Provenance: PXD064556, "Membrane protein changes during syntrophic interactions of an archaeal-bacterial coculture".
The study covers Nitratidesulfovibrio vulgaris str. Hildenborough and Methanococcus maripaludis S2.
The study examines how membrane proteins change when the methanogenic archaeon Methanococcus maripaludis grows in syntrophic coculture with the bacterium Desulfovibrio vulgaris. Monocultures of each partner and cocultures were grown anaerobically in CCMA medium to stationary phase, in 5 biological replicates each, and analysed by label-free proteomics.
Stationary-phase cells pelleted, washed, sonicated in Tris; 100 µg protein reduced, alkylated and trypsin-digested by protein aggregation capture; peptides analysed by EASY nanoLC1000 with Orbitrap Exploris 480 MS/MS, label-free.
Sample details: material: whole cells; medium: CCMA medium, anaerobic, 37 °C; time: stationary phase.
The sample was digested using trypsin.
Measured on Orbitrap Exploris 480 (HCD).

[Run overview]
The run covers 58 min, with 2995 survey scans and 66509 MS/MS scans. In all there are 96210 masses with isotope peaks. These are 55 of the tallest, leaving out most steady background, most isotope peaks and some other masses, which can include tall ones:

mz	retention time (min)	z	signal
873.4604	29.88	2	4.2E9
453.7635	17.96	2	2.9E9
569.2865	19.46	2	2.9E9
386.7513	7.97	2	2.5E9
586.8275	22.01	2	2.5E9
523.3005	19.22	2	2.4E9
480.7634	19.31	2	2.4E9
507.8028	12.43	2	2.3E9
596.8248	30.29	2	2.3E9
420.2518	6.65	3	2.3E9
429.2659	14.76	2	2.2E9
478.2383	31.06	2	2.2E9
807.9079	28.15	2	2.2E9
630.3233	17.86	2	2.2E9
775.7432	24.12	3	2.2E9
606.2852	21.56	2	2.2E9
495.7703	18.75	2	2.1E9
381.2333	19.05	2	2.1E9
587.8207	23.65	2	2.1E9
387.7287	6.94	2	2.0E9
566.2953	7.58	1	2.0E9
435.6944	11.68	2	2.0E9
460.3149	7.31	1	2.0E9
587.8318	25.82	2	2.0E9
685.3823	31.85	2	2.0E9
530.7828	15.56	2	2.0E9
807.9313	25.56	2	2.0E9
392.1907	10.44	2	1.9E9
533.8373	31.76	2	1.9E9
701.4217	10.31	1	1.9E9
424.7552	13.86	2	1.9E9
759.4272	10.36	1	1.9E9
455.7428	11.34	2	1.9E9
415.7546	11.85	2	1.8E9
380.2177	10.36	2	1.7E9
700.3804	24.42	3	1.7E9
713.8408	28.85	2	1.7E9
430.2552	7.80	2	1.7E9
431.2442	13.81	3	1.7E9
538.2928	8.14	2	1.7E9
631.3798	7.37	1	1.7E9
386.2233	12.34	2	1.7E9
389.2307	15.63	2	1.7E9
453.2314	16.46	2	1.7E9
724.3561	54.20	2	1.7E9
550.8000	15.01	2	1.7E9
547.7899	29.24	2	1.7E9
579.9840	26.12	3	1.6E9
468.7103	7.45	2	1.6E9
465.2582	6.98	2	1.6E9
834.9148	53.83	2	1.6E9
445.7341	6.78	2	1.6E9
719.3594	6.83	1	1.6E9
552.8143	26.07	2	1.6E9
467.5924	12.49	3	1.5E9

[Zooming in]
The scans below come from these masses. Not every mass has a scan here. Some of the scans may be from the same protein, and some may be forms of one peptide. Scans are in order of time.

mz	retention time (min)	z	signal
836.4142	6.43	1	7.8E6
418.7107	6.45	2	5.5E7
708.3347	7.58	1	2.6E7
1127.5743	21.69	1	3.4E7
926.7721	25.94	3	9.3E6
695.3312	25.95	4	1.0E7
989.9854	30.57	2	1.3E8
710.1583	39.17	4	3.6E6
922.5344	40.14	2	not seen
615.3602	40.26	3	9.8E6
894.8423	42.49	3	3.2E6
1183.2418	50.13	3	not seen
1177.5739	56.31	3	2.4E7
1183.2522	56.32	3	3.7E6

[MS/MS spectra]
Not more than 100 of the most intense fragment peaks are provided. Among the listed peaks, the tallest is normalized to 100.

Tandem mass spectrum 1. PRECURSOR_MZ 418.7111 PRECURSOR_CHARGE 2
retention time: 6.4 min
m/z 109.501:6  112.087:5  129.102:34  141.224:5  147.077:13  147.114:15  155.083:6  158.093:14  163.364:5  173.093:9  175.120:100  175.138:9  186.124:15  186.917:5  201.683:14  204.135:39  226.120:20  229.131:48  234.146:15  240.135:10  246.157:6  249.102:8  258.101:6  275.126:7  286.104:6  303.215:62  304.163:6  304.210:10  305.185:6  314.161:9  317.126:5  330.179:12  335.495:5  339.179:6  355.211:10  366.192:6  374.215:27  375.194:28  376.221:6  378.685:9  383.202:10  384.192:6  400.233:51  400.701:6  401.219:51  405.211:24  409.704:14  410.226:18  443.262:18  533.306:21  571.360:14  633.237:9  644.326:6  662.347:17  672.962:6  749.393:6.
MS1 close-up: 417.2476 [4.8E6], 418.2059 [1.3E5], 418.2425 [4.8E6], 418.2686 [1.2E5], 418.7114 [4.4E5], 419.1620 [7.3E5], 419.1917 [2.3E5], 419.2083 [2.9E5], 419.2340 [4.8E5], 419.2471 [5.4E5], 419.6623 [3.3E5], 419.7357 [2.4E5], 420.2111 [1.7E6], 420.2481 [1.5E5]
Candidates:
- SSEKTER [0.98]
From: Pyruvate flavodoxin/ferredoxin oxidoreductase, thiamine diP-binding domain protein (DVU_3349, Q725S5, Nitratidesulfovibrio vulgaris)
Interpreted peaks:
175.120: y1+
304.163: y2+
405.211: y3+
533.306: y4+
662.347: y5+
375.194: y6++
158.093: y1-NH3+
366.192: y6-H2O++
286.104: b3-H2O+
147.077: a2+
409.704: precursor-H2O++
112.087: imm(R-NH3)

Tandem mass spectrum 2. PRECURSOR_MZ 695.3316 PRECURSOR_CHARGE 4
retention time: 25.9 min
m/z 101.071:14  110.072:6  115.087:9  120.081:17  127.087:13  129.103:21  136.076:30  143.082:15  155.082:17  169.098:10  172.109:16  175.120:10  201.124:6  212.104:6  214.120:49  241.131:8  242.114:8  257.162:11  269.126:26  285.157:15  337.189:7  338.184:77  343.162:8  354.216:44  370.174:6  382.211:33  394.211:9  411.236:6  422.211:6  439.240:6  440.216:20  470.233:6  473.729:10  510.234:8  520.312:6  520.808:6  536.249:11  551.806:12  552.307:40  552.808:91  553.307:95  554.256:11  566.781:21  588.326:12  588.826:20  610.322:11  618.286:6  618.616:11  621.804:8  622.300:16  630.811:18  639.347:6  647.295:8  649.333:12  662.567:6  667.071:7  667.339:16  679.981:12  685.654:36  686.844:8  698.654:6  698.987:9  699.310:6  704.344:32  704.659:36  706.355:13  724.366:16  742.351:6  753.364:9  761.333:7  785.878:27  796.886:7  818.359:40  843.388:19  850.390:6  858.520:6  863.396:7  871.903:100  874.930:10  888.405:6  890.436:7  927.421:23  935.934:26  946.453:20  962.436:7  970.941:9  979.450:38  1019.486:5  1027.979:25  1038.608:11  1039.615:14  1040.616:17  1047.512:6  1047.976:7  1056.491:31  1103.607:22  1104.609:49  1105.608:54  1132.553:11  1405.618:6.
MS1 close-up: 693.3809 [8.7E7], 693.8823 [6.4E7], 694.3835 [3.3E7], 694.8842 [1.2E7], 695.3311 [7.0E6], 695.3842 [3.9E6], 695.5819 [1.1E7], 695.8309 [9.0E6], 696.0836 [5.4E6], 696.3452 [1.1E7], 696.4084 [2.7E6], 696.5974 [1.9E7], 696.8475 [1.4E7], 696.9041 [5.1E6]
Candidates:
- GGPGLGDIGPSQGDYFQSVKGGGHGDYR [0.99]
From: Pyruvate flavodoxin/ferredoxin oxidoreductase, thiamine diP-binding domain protein (DVU_3349, Q725S5, Nitratidesulfovibrio vulgaris)
Interpreted peaks:
175.120: y1+
338.184: y2+
510.234: y4+
647.295: y5+
761.333: y7+
818.359: y8+
946.453: y9+
473.729: y9++
1132.553: y11+
566.781: y11++
630.811: y12++
704.344: y13++
785.878: y14++
843.388: y15++
871.903: y16++
935.934: y17++
979.450: y18++
1027.979: y19++
685.654: y19+++
1056.491: y20++
704.659: y20+++
742.351: y21+++
212.104: b3+
269.126: b4+
382.211: b5+
554.256: b7+
667.339: b8+
724.366: b9+
621.804: y12-H2O++
622.300: y12-NH3++
863.396: y16-NH3++
927.421: y17-NH3++
970.941: y18-NH3++
1047.976: y20-NH3++
536.249: b7-H2O+
649.333: b8-H2O+
706.355: b9-H2O+
890.436: b11-H2O+
1019.486: b12-NH3+
241.131: a4+
354.216: a5+
639.347: a8+
127.087: internal-GP-CO
155.082: internal-GP
242.114: internal-GPS
343.162: internal-GLGD
370.174: internal-GPSQ
440.216: internal-PGLGD
101.071: imm(Q)
110.072: imm(H)
120.081: imm(F)
136.076: imm(Y)

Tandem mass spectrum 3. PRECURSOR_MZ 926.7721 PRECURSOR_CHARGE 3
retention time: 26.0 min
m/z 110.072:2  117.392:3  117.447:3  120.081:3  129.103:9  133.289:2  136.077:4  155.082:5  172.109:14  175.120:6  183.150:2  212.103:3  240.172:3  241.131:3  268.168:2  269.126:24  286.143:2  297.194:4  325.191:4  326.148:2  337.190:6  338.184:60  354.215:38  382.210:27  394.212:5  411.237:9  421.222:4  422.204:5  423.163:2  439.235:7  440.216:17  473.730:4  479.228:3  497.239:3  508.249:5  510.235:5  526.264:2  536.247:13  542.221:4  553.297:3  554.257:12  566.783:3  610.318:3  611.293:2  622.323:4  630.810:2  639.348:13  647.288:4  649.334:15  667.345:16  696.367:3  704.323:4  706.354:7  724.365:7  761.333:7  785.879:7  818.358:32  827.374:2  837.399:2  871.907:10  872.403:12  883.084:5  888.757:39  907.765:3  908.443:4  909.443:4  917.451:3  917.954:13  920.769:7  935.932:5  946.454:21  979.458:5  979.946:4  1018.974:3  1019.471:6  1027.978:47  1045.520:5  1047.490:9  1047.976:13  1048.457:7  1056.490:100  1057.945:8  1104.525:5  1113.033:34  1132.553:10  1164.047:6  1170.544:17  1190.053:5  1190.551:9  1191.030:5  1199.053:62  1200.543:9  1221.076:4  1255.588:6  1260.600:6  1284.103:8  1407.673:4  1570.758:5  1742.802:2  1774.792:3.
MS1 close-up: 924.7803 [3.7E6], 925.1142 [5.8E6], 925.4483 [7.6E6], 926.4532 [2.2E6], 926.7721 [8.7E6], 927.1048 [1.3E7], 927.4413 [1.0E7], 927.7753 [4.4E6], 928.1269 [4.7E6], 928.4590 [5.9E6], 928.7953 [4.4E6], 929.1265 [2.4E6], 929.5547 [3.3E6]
The same neutral mass as scan 2, in a different charge state and at about the same time. Recurring here: that scan's y11++, y12++, y14++, y16++, y17++, y18++, y19++ and y20++.
Candidates:
- GGPGLGDIGPSQGDYFQSVKGGGHGDYR [0.99]
From: Pyruvate flavodoxin/ferredoxin oxidoreductase, thiamine diP-binding domain protein (DVU_3349, Q725S5, Nitratidesulfovibrio vulgaris)
Interpreted peaks:
175.120: y1+
338.184: y2+
510.235: y4+
647.288: y5+
704.323: y6+
761.333: y7+
818.358: y8+
946.454: y9+
473.730: y9++
1045.520: y10+
1132.553: y11+
566.783: y11++
1260.600: y12+
630.810: y12++
1407.673: y13+
1570.758: y14+
785.879: y14++
1742.802: y16+
871.907: y16++
935.932: y17++
979.458: y18++
1027.978: y19++
1056.490: y20++
1113.033: y21++
1170.544: y22++
1199.053: y23++
1255.588: y24++
1284.103: y25++
888.757: y26+++
907.765: y27+++
212.103: b3+
269.126: b4+
382.210: b5+
439.235: b6+
554.257: b7+
667.345: b8+
724.365: b9+
908.443: b11+
1221.076: b26++
1018.974: y19-H2O++
1047.490: y20-H2O++
1047.976: y20-NH3++
1104.525: y21-NH3++
1190.053: y23-H2O++
421.222: b6-H2O+
536.247: b7-H2O+
649.334: b8-H2O+
706.354: b9-H2O+
1019.471: b12-NH3+
1190.551: b14-H2O+
241.131: a4+
354.215: a5+
411.237: a6+
526.264: a7+
639.348: a8+
696.367: a9+
920.769: precursor-H2O+++
155.082: internal-GP
268.168: internal-PGL
286.143: internal-LGD
325.191: internal-GPGL
440.216: internal-PGLGD
553.297: internal-PGLGDI
110.072: imm(H)
120.081: imm(F)
136.077: imm(Y)
872.403: y16++ isotope
909.443: b11+ isotope

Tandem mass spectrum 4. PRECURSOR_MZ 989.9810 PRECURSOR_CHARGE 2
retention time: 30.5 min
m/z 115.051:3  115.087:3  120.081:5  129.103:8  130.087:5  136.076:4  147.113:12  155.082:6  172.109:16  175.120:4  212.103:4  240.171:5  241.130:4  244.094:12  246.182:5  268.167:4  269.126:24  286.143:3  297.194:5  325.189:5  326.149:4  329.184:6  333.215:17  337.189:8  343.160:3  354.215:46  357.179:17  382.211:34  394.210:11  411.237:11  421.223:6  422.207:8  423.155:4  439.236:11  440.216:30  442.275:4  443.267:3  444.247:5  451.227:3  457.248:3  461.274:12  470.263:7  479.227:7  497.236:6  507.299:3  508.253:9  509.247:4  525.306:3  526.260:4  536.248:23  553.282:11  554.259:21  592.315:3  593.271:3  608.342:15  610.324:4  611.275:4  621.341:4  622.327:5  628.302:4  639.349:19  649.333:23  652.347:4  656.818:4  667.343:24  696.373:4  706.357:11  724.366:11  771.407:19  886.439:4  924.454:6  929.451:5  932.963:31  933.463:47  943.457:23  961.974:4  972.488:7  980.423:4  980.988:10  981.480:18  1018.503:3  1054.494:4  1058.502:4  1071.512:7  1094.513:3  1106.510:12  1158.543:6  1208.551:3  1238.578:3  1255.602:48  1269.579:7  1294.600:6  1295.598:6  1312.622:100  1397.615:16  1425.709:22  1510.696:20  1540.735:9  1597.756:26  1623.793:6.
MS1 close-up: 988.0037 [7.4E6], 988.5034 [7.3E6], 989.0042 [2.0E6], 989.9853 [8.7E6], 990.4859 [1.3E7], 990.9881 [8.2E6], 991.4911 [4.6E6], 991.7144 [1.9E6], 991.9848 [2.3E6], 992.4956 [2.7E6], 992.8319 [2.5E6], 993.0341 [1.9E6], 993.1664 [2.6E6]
Against scan 3, this peptide measures about 799.35 Da lighter. The peaks in common include scan 3's b3+, b4+, b5+, b6+, b7+, b8+ and b9+. Moved by the same mass, divided by the ion's charge: that scan's y9+ to 147.113 (y1+ here), y11+ to 333.215 (y3+ here), y14+ to 771.407 (y6+ here), y16+ to 943.457 (y8+ here), y19++ to 628.302 (y11++ here).
Candidates:
- GGPGLGDIGPSQGDYFQSVK [0.99]
From: Pyruvate flavodoxin/ferredoxin oxidoreductase, thiamine diP-binding domain protein (DVU_3349, Q725S5, Nitratidesulfovibrio vulgaris)
Interpreted peaks:
147.113: y1+
246.182: y2+
333.215: y3+
461.274: y4+
608.342: y5+
771.407: y6+
886.439: y7+
943.457: y8+
1071.512: y9+
1158.543: y10+
1255.602: y11+
628.302: y11++
1312.622: y12+
656.818: y12++
1425.709: y13+
1540.735: y14+
1597.756: y15+
932.963: y18++
115.051: b2+
212.103: b3+
269.126: b4+
382.211: b5+
439.236: b6+
554.259: b7+
667.343: b8+
724.366: b9+
1208.551: b14+
129.103: y1-H2O+
130.087: y1-NH3+
443.267: y4-H2O+
444.247: y4-NH3+
1054.494: y9-NH3+
1238.578: y11-NH3+
1294.600: y12-H2O+
1295.598: y12-NH3+
924.454: y18-NH3++
421.223: b6-H2O+
536.248: b7-H2O+
649.333: b8-H2O+
706.357: b9-H2O+
1018.503: b12-H2O+
241.130: a4+
354.215: a5+
411.237: a6+
639.349: a8+
696.373: a9+
155.082: internal-GP
268.167: internal-PGL
286.143: internal-LGD
325.189: internal-GPGL
440.216: internal-PGLGD
120.081: imm(F)
136.076: imm(Y)
933.463: y18++ isotope

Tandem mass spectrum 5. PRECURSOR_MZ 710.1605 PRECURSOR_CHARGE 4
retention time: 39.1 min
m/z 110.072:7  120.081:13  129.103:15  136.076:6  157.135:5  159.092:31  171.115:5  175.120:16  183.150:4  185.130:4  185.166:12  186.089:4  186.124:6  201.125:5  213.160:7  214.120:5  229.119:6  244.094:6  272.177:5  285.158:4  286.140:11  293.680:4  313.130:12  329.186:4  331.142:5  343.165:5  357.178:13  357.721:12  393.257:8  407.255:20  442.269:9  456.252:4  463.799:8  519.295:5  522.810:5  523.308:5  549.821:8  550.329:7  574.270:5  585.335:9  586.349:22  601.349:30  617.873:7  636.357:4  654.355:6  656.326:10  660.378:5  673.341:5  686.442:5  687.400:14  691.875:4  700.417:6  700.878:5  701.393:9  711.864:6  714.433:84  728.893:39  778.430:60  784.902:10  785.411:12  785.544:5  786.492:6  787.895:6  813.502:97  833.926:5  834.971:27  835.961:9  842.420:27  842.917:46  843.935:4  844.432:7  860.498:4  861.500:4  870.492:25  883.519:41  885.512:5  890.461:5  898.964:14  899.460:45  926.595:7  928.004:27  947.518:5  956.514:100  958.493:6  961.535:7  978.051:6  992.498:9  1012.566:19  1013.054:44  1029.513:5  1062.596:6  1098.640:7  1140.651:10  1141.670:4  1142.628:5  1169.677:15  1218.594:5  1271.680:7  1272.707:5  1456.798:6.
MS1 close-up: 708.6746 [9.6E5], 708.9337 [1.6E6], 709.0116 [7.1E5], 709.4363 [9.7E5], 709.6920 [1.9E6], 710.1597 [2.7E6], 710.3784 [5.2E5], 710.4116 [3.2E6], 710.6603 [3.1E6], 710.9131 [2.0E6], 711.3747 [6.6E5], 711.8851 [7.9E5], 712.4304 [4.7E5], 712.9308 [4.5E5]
Candidates:
- FRTPVLVLGDAIVGQMKEPVTPWKR [0.99]
From: Pyruvate flavodoxin/ferredoxin oxidoreductase, thiamine diP-binding domain protein (DVU_3349, Q725S5, Nitratidesulfovibrio vulgaris)
Interpreted peaks:
175.120: y1+
586.349: y4+
293.680: y4++
687.400: y5+
883.519: y7+
442.269: y7++
1012.566: y8+
1140.651: y9+
636.357: y10++
1456.798: y12+
728.893: y12++
778.430: y13++
519.295: y13+++
834.971: y14++
870.492: y15++
928.004: y16++
956.514: y17++
1013.054: y18++
1062.596: y19++
601.349: b5+
714.433: b6+
357.721: b6++
813.502: b7+
407.255: b7++
926.595: b8+
463.799: b8++
1098.640: b10+
549.821: b10++
1169.677: b11+
585.335: b11++
978.051: b18++
691.875: y11-NH3++
947.518: y17-H2O++
686.442: a6+
157.135: internal-AI-CO
171.115: internal-LG
185.130: internal-AI
185.166: internal-VL-CO
186.089: internal-GQ
201.125: internal-VT
213.160: internal-VL
244.094: internal-GDA
285.158: internal-VGQ
286.140: internal-LGD
357.178: internal-LGDA
120.081: imm(F)
159.092: imm(W)

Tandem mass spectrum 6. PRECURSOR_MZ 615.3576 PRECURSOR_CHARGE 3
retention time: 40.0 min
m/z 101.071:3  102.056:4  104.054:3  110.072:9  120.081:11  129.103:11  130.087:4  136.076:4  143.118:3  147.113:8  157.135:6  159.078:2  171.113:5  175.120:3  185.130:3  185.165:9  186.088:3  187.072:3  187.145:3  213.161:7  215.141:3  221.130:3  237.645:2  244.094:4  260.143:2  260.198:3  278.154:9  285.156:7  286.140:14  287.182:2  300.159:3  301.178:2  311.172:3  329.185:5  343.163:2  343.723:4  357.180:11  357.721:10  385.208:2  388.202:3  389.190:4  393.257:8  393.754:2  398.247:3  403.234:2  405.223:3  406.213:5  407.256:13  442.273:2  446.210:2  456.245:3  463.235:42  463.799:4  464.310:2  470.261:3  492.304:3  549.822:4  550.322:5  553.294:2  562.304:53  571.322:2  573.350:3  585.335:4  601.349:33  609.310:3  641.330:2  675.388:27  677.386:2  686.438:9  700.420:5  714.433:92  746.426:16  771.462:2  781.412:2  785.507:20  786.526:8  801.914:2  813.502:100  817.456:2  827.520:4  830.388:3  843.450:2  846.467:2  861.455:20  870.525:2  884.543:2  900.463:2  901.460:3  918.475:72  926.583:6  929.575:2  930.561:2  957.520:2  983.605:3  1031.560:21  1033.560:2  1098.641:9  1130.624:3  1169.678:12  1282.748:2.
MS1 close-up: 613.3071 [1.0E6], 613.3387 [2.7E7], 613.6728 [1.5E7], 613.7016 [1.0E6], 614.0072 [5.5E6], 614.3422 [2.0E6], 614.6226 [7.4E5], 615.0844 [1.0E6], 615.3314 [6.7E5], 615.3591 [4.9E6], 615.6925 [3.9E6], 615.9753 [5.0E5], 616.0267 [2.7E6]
Relative to scan 5, the neutral mass is about 993.56 Da lighter. The peaks in common include scan 5's b7+, b7++, b8+, b8++, b10+, b10++, b11+ and b11++. Shifted by that mass: scan 5's y12+ to 463.235 (y4+ here).
Candidates:
- FRTPVLVLGDAIVGQMK [0.99]
From: Pyruvate flavodoxin/ferredoxin oxidoreductase, thiamine diP-binding domain protein (DVU_3349, Q725S5, Nitratidesulfovibrio vulgaris)
Interpreted peaks:
147.113: y1+
278.154: y2+
406.213: y3+
463.235: y4+
562.304: y5+
675.388: y6+
746.426: y7+
861.455: y8+
918.475: y9+
1031.560: y10+
1130.624: y11+
405.223: b3+
601.349: b5+
301.178: b5++
714.433: b6+
357.721: b6++
813.502: b7+
407.256: b7++
926.583: b8+
463.799: b8++
983.605: b9+
492.304: b9++
1098.641: b10+
549.822: b10++
1169.678: b11+
585.335: b11++
1282.748: b12+
129.103: y1-H2O+
130.087: y1-NH3+
260.143: y2-H2O+
389.190: y3-NH3+
446.210: y4-NH3+
843.450: y8-H2O+
900.463: y9-H2O+
901.460: y9-NH3+
388.202: b3-NH3+
398.247: b7-H2O++
573.350: a5+
686.438: a6+
785.507: a7+
143.118: internal-LG-CO
157.135: internal-AI-CO
159.078: internal-DA-CO
171.113: internal-LG
185.130: internal-AI
185.165: internal-VL-CO
186.088: internal-GQ
187.072: internal-DA
213.161: internal-VL
244.094: internal-GDA
285.156: internal-VGQ
286.140: internal-LGD
300.159: internal-DAI
357.180: internal-LGDA
385.208: internal-VLGD
101.071: imm(Q)
104.054: imm(M)
120.081: imm(F)
550.322: b10++ isotope

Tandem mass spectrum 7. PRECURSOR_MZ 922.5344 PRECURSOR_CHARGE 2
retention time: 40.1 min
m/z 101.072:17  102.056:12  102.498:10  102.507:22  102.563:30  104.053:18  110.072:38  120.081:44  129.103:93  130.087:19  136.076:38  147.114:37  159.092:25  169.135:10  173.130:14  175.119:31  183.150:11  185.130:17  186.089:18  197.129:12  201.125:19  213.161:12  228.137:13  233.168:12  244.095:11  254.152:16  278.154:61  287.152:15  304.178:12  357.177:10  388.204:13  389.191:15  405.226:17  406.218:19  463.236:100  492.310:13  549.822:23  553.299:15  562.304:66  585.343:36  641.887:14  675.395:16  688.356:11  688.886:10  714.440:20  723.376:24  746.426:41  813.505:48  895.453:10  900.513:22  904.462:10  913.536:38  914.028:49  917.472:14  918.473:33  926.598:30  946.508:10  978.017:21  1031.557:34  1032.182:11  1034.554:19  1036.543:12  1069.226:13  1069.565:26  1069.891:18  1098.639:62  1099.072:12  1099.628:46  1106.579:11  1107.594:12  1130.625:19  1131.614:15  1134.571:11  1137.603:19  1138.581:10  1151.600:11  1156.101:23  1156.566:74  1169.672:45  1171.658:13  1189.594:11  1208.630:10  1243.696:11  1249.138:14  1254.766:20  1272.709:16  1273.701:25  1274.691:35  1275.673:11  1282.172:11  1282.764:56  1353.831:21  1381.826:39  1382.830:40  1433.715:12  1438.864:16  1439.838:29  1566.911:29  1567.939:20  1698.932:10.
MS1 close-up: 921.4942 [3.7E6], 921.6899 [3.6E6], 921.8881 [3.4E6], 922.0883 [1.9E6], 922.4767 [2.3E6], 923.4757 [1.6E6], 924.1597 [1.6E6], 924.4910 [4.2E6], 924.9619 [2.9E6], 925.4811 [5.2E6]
Same neutral mass as scan 6, in a different charge state and at about the same time. Shared peaks include that scan's y3+, y4+, y5+, y6+, y7+, y9+, y10+ and y11+.
Candidates:
- FRTPVLVLGDAIVGQMK [0.99]
From: Pyruvate flavodoxin/ferredoxin oxidoreductase, thiamine diP-binding domain protein (DVU_3349, Q725S5, Nitratidesulfovibrio vulgaris)
Interpreted peaks:
147.114: y1+
278.154: y2+
406.218: y3+
463.236: y4+
562.304: y5+
675.395: y6+
746.426: y7+
918.473: y9+
1031.557: y10+
1130.625: y11+
1243.696: y12+
1439.838: y14+
304.178: b2+
405.226: b3+
714.440: b6+
813.505: b7+
926.598: b8+
492.310: b9++
1098.639: b10+
549.822: b10++
1169.672: b11+
585.343: b11++
1282.764: b12+
641.887: b12++
1381.826: b13+
1438.864: b14+
1566.911: b15+
129.103: y1-H2O+
130.087: y1-NH3+
389.191: y3-NH3+
287.152: b2-NH3+
388.204: b3-NH3+
1254.766: a12+
1353.831: a13+
913.536: precursor-H2O++
914.028: precursor-NH3++
169.135: internal-PV-CO
185.130: internal-AI
186.089: internal-GQ
197.129: internal-PV
213.161: internal-VL
244.095: internal-GDA
357.177: internal-LGDA
101.072: imm(Q)
104.053: imm(M)
120.081: imm(F)
1382.830: b13+ isotope

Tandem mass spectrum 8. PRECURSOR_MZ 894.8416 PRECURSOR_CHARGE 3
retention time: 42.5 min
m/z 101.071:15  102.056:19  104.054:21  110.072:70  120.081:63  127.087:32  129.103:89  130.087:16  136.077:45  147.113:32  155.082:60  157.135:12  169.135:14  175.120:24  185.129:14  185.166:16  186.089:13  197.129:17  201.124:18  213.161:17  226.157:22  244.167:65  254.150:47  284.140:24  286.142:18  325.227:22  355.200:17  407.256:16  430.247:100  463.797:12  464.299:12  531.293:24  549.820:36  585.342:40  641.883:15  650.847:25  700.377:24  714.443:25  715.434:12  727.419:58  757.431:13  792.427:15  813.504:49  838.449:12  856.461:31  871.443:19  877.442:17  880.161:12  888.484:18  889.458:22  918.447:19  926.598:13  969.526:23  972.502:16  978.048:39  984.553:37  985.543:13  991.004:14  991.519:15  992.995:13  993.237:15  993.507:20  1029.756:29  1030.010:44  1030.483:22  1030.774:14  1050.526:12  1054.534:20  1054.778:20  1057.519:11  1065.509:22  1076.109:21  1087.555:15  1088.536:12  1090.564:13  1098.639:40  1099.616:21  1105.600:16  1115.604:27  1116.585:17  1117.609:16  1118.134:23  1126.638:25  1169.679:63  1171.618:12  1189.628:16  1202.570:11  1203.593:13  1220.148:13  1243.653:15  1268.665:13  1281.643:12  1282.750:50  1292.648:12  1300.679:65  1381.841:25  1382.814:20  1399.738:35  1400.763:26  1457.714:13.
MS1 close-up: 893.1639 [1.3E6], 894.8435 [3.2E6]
Candidates:
- FRTPVLVLGDAIVGQMKEPVTPWK picked at isotope +1 [0.98]
From: Pyruvate flavodoxin/ferredoxin oxidoreductase, thiamine diP-binding domain protein (DVU_3349, Q725S5, Nitratidesulfovibrio vulgaris)
Interpreted peaks:
147.113: y1+
430.247: y3+
531.293: y4+
727.419: y6+
856.461: y7+
984.553: y8+
1115.604: y9+
1243.653: y10+
1300.679: y11+
650.847: y11++
1399.738: y12+
700.377: y12++
792.427: y14++
714.443: b6+
813.504: b7+
407.256: b7++
926.598: b8+
463.797: b8++
1098.639: b10+
549.820: b10++
1169.679: b11+
585.342: b11++
1282.750: b12+
641.883: b12++
1381.841: b13+
978.048: b18++
1076.109: b20++
1126.638: b21++
129.103: y1-H2O+
130.087: y1-NH3+
355.200: y6-H2O++
838.449: y7-H2O+
969.526: b18-NH3++
1117.609: b21-H2O++
1118.134: b21-NH3++
888.484: precursor-H2O+++
157.135: internal-AI-CO
169.135: internal-PV-CO
185.129: internal-AI
185.166: internal-VL-CO
186.089: internal-GQ
197.129: internal-PV
201.124: internal-VT
213.161: internal-VL
284.140: internal-PW
286.142: internal-LGD
101.071: imm(Q)
102.056: imm(E)
104.054: imm(M)
120.081: imm(F)
464.299: b8++ isotope

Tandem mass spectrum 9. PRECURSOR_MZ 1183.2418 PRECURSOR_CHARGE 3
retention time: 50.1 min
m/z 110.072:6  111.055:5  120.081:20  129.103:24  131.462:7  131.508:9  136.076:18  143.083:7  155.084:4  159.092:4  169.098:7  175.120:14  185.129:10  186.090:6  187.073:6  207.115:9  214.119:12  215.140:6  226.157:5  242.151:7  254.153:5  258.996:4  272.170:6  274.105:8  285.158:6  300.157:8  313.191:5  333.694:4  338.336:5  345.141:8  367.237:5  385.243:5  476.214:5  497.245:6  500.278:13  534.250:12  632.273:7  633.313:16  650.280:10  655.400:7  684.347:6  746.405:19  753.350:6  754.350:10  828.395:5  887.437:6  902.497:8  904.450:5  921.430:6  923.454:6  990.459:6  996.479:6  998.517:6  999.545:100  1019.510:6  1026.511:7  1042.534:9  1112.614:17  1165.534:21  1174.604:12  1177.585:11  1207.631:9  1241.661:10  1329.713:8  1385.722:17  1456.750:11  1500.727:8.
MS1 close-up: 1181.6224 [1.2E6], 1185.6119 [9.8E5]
Candidates:
- AFTSSSSPGVSLMQEAISYM[Oxidation]AGSELPGVIVNMNR picked at isotope +1 [0.60]
- AFTSSSSPGVSLM[Oxidation]QEAISYMAGSELPGVIVNMNR picked at isotope +1 [0.25]
Same sequence; the site is what is uncertain.
From: Pyruvate flavodoxin/ferredoxin oxidoreductase, thiamine diP-binding domain protein (DVU_3349, Q725S5, Nitratidesulfovibrio vulgaris)
Interpreted peaks for the leading candidate:
175.120: y1+
534.250: y4+
633.313: y5+
746.405: y6+
902.497: y8+
999.545: y9+
500.278: y9++
1112.614: y10+
1241.661: y11+
1385.722: y13+
1456.750: y14+
1019.510: y19++
921.430: b10+
684.347: y13-H2O++
476.214: b5-H2O+
650.280: b7-H2O+
990.459: b11-H2O+
185.129: internal-AI
214.119: internal-VN
274.105: internal-GSE
345.141: internal-AGSE
367.237: internal-LPGV
120.081: imm(F)
136.076: imm(Y)

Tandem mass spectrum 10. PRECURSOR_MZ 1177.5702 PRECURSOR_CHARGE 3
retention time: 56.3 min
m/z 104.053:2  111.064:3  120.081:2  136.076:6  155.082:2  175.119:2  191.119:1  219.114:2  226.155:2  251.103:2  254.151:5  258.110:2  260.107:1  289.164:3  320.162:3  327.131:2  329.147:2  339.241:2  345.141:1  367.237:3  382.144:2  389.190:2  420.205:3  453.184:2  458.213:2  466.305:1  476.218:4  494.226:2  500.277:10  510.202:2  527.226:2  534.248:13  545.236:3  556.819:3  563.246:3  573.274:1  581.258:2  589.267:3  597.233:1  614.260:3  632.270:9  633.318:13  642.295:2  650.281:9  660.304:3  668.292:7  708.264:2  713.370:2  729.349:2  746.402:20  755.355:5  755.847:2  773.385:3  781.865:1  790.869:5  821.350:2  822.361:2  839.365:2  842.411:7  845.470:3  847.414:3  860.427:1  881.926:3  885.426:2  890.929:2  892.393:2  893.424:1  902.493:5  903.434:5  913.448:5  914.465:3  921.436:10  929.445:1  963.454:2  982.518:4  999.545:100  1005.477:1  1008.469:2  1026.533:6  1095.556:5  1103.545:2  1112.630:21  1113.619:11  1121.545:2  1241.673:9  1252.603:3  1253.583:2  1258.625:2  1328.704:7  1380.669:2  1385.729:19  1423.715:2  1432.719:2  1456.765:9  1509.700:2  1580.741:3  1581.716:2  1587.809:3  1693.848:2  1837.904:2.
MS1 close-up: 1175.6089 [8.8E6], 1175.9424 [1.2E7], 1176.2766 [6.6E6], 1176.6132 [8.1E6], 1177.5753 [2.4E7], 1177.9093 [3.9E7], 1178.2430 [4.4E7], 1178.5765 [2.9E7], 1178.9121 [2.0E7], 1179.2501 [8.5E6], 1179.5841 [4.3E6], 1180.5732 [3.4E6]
Candidates:
- AFTSSSSPGVSLMQEAISYMAGSELPGVIVNMNR [0.90]
From: Pyruvate flavodoxin/ferredoxin oxidoreductase, thiamine diP-binding domain protein (DVU_3349, Q725S5, Nitratidesulfovibrio vulgaris)
Interpreted peaks:
175.119: y1+
289.164: y2+
420.205: y3+
534.248: y4+
633.318: y5+
746.402: y6+
845.470: y7+
902.493: y8+
999.545: y9+
500.277: y9++
1112.630: y10+
556.819: y10++
1241.673: y11+
1328.704: y12+
1385.729: y13+
1456.765: y14+
1587.809: y15+
1837.904: y17+
219.114: b2+
320.162: b3+
494.226: b5+
581.258: b6+
668.292: b7+
822.361: b9+
921.436: b10+
1008.469: b11+
1121.545: b12+
1252.603: b13+
1509.700: b15+
1580.741: b16+
982.518: y9-NH3+
1423.715: y27-NH3++
476.218: b5-H2O+
563.246: b6-H2O+
650.281: b7-H2O+
903.434: b10-H2O+
1103.545: b12-H2O+
191.119: a2+
155.082: internal-PG
251.103: internal-SY
254.151: internal-PGV
258.110: internal-QE
260.107: internal-MQ
329.147: internal-QEA
345.141: internal-AGSE
367.237: internal-LPGV
382.144: internal-SYM
453.184: internal-SYMA
466.305: internal-PGVIV
104.053: imm(M)
120.081: imm(F)
136.076: imm(Y)

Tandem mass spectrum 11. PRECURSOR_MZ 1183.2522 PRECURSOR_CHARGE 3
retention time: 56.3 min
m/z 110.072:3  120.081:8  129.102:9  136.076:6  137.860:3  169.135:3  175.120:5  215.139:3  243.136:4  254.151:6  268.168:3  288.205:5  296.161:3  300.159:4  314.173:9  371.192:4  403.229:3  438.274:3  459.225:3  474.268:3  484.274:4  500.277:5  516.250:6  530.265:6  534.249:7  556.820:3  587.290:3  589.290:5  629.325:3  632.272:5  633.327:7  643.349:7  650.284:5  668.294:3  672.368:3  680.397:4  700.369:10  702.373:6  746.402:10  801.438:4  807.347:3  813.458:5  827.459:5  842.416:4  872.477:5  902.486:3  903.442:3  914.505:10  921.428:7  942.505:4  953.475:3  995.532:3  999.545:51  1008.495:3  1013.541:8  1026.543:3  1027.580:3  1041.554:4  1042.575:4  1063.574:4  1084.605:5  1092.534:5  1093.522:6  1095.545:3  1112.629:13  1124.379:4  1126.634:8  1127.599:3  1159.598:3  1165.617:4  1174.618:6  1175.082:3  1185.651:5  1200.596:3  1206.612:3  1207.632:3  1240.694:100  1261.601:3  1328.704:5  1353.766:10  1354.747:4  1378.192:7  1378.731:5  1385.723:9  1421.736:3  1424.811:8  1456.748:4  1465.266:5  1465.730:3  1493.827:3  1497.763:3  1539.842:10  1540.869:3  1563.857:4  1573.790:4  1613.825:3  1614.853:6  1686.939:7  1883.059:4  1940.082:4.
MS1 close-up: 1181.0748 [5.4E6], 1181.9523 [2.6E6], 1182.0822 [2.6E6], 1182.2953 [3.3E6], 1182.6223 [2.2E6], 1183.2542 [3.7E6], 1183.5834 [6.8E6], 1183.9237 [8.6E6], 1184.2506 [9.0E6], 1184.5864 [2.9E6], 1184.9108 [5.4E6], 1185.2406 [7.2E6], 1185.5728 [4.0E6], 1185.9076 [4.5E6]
Candidates:
- AFTSSSSPGVSLMQEAISYM[Oxidation]AGSELPGVIVNMNR picked at isotope +1 [0.50]
- AFTSSSSPGVSLM[Oxidation]QEAISYMAGSELPGVIVNMNR picked at isotope +1 [0.35]
Same sequence; the site is what is uncertain.
From: Pyruvate flavodoxin/ferredoxin oxidoreductase, thiamine diP-binding domain protein (DVU_3349, Q725S5, Nitratidesulfovibrio vulgaris)
Interpreted peaks for the leading candidate:
175.120: y1+
534.249: y4+
746.402: y6+
902.486: y8+
999.545: y9+
500.277: y9++
1112.629: y10+
556.820: y10++
1328.704: y12+
1385.723: y13+
668.294: b7+
921.428: b10+
650.284: b7-H2O+
254.151: internal-PGV
268.168: internal-LPG
296.161: internal-EAI-H2O
314.173: internal-EAI
120.081: imm(F)
136.076: imm(Y)

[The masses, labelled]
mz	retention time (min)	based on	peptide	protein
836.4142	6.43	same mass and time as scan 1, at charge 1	SSEKTER	Pyruvate flavodoxin/ferredoxin oxidoreductase, thiamine diP-binding domain protein (Q725S5)
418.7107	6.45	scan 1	SSEKTER	Pyruvate flavodoxin/ferredoxin oxidoreductase, thiamine diP-binding domain protein (Q725S5)
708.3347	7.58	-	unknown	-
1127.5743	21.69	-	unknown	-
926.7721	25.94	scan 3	GGPGLGDIGPSQGDYFQSVKGGGHGDYR	Pyruvate flavodoxin/ferredoxin oxidoreductase, thiamine diP-binding domain protein (Q725S5)
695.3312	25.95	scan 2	GGPGLGDIGPSQGDYFQSVKGGGHGDYR	Pyruvate flavodoxin/ferredoxin oxidoreductase, thiamine diP-binding domain protein (Q725S5)
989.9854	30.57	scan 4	GGPGLGDIGPSQGDYFQSVK	Pyruvate flavodoxin/ferredoxin oxidoreductase, thiamine diP-binding domain protein (Q725S5)
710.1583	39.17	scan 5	FRTPVLVLGDAIVGQMKEPVTPWKR	Pyruvate flavodoxin/ferredoxin oxidoreductase, thiamine diP-binding domain protein (Q725S5)
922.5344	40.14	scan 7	FRTPVLVLGDAIVGQMK	Pyruvate flavodoxin/ferredoxin oxidoreductase, thiamine diP-binding domain protein (Q725S5)
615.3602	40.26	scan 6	FRTPVLVLGDAIVGQMK	Pyruvate flavodoxin/ferredoxin oxidoreductase, thiamine diP-binding domain protein (Q725S5)
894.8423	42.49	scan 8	FRTPVLVLGDAIVGQMKEPVTPWK picked at isotope +1	Pyruvate flavodoxin/ferredoxin oxidoreductase, thiamine diP-binding domain protein (Q725S5)
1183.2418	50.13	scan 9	AFTSSSSPGVSLMQEAISYM[Oxidation]AGSELPGVIVNMNR picked at isotope +1 (site uncertain)	Pyruvate flavodoxin/ferredoxin oxidoreductase, thiamine diP-binding domain protein (Q725S5)
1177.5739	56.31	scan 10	AFTSSSSPGVSLMQEAISYMAGSELPGVIVNMNR	Pyruvate flavodoxin/ferredoxin oxidoreductase, thiamine diP-binding domain protein (Q725S5)
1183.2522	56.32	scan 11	AFTSSSSPGVSLMQEAISYM[Oxidation]AGSELPGVIVNMNR picked at isotope +1 (site uncertain)	Pyruvate flavodoxin/ferredoxin oxidoreductase, thiamine diP-binding domain protein (Q725S5)

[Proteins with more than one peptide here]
- Scans 1, 2, 3, 4, 5, 6, 7, 8, 9, 10 and 11: 7 peptides of Pyruvate flavodoxin/ferredoxin oxidoreductase, thiamine diP-binding domain protein (DVU_3349, Q725S5, Nitratidesulfovibrio vulgaris). These scans cover residues 2-8, 78-139 and 165-189 of its 357 residues.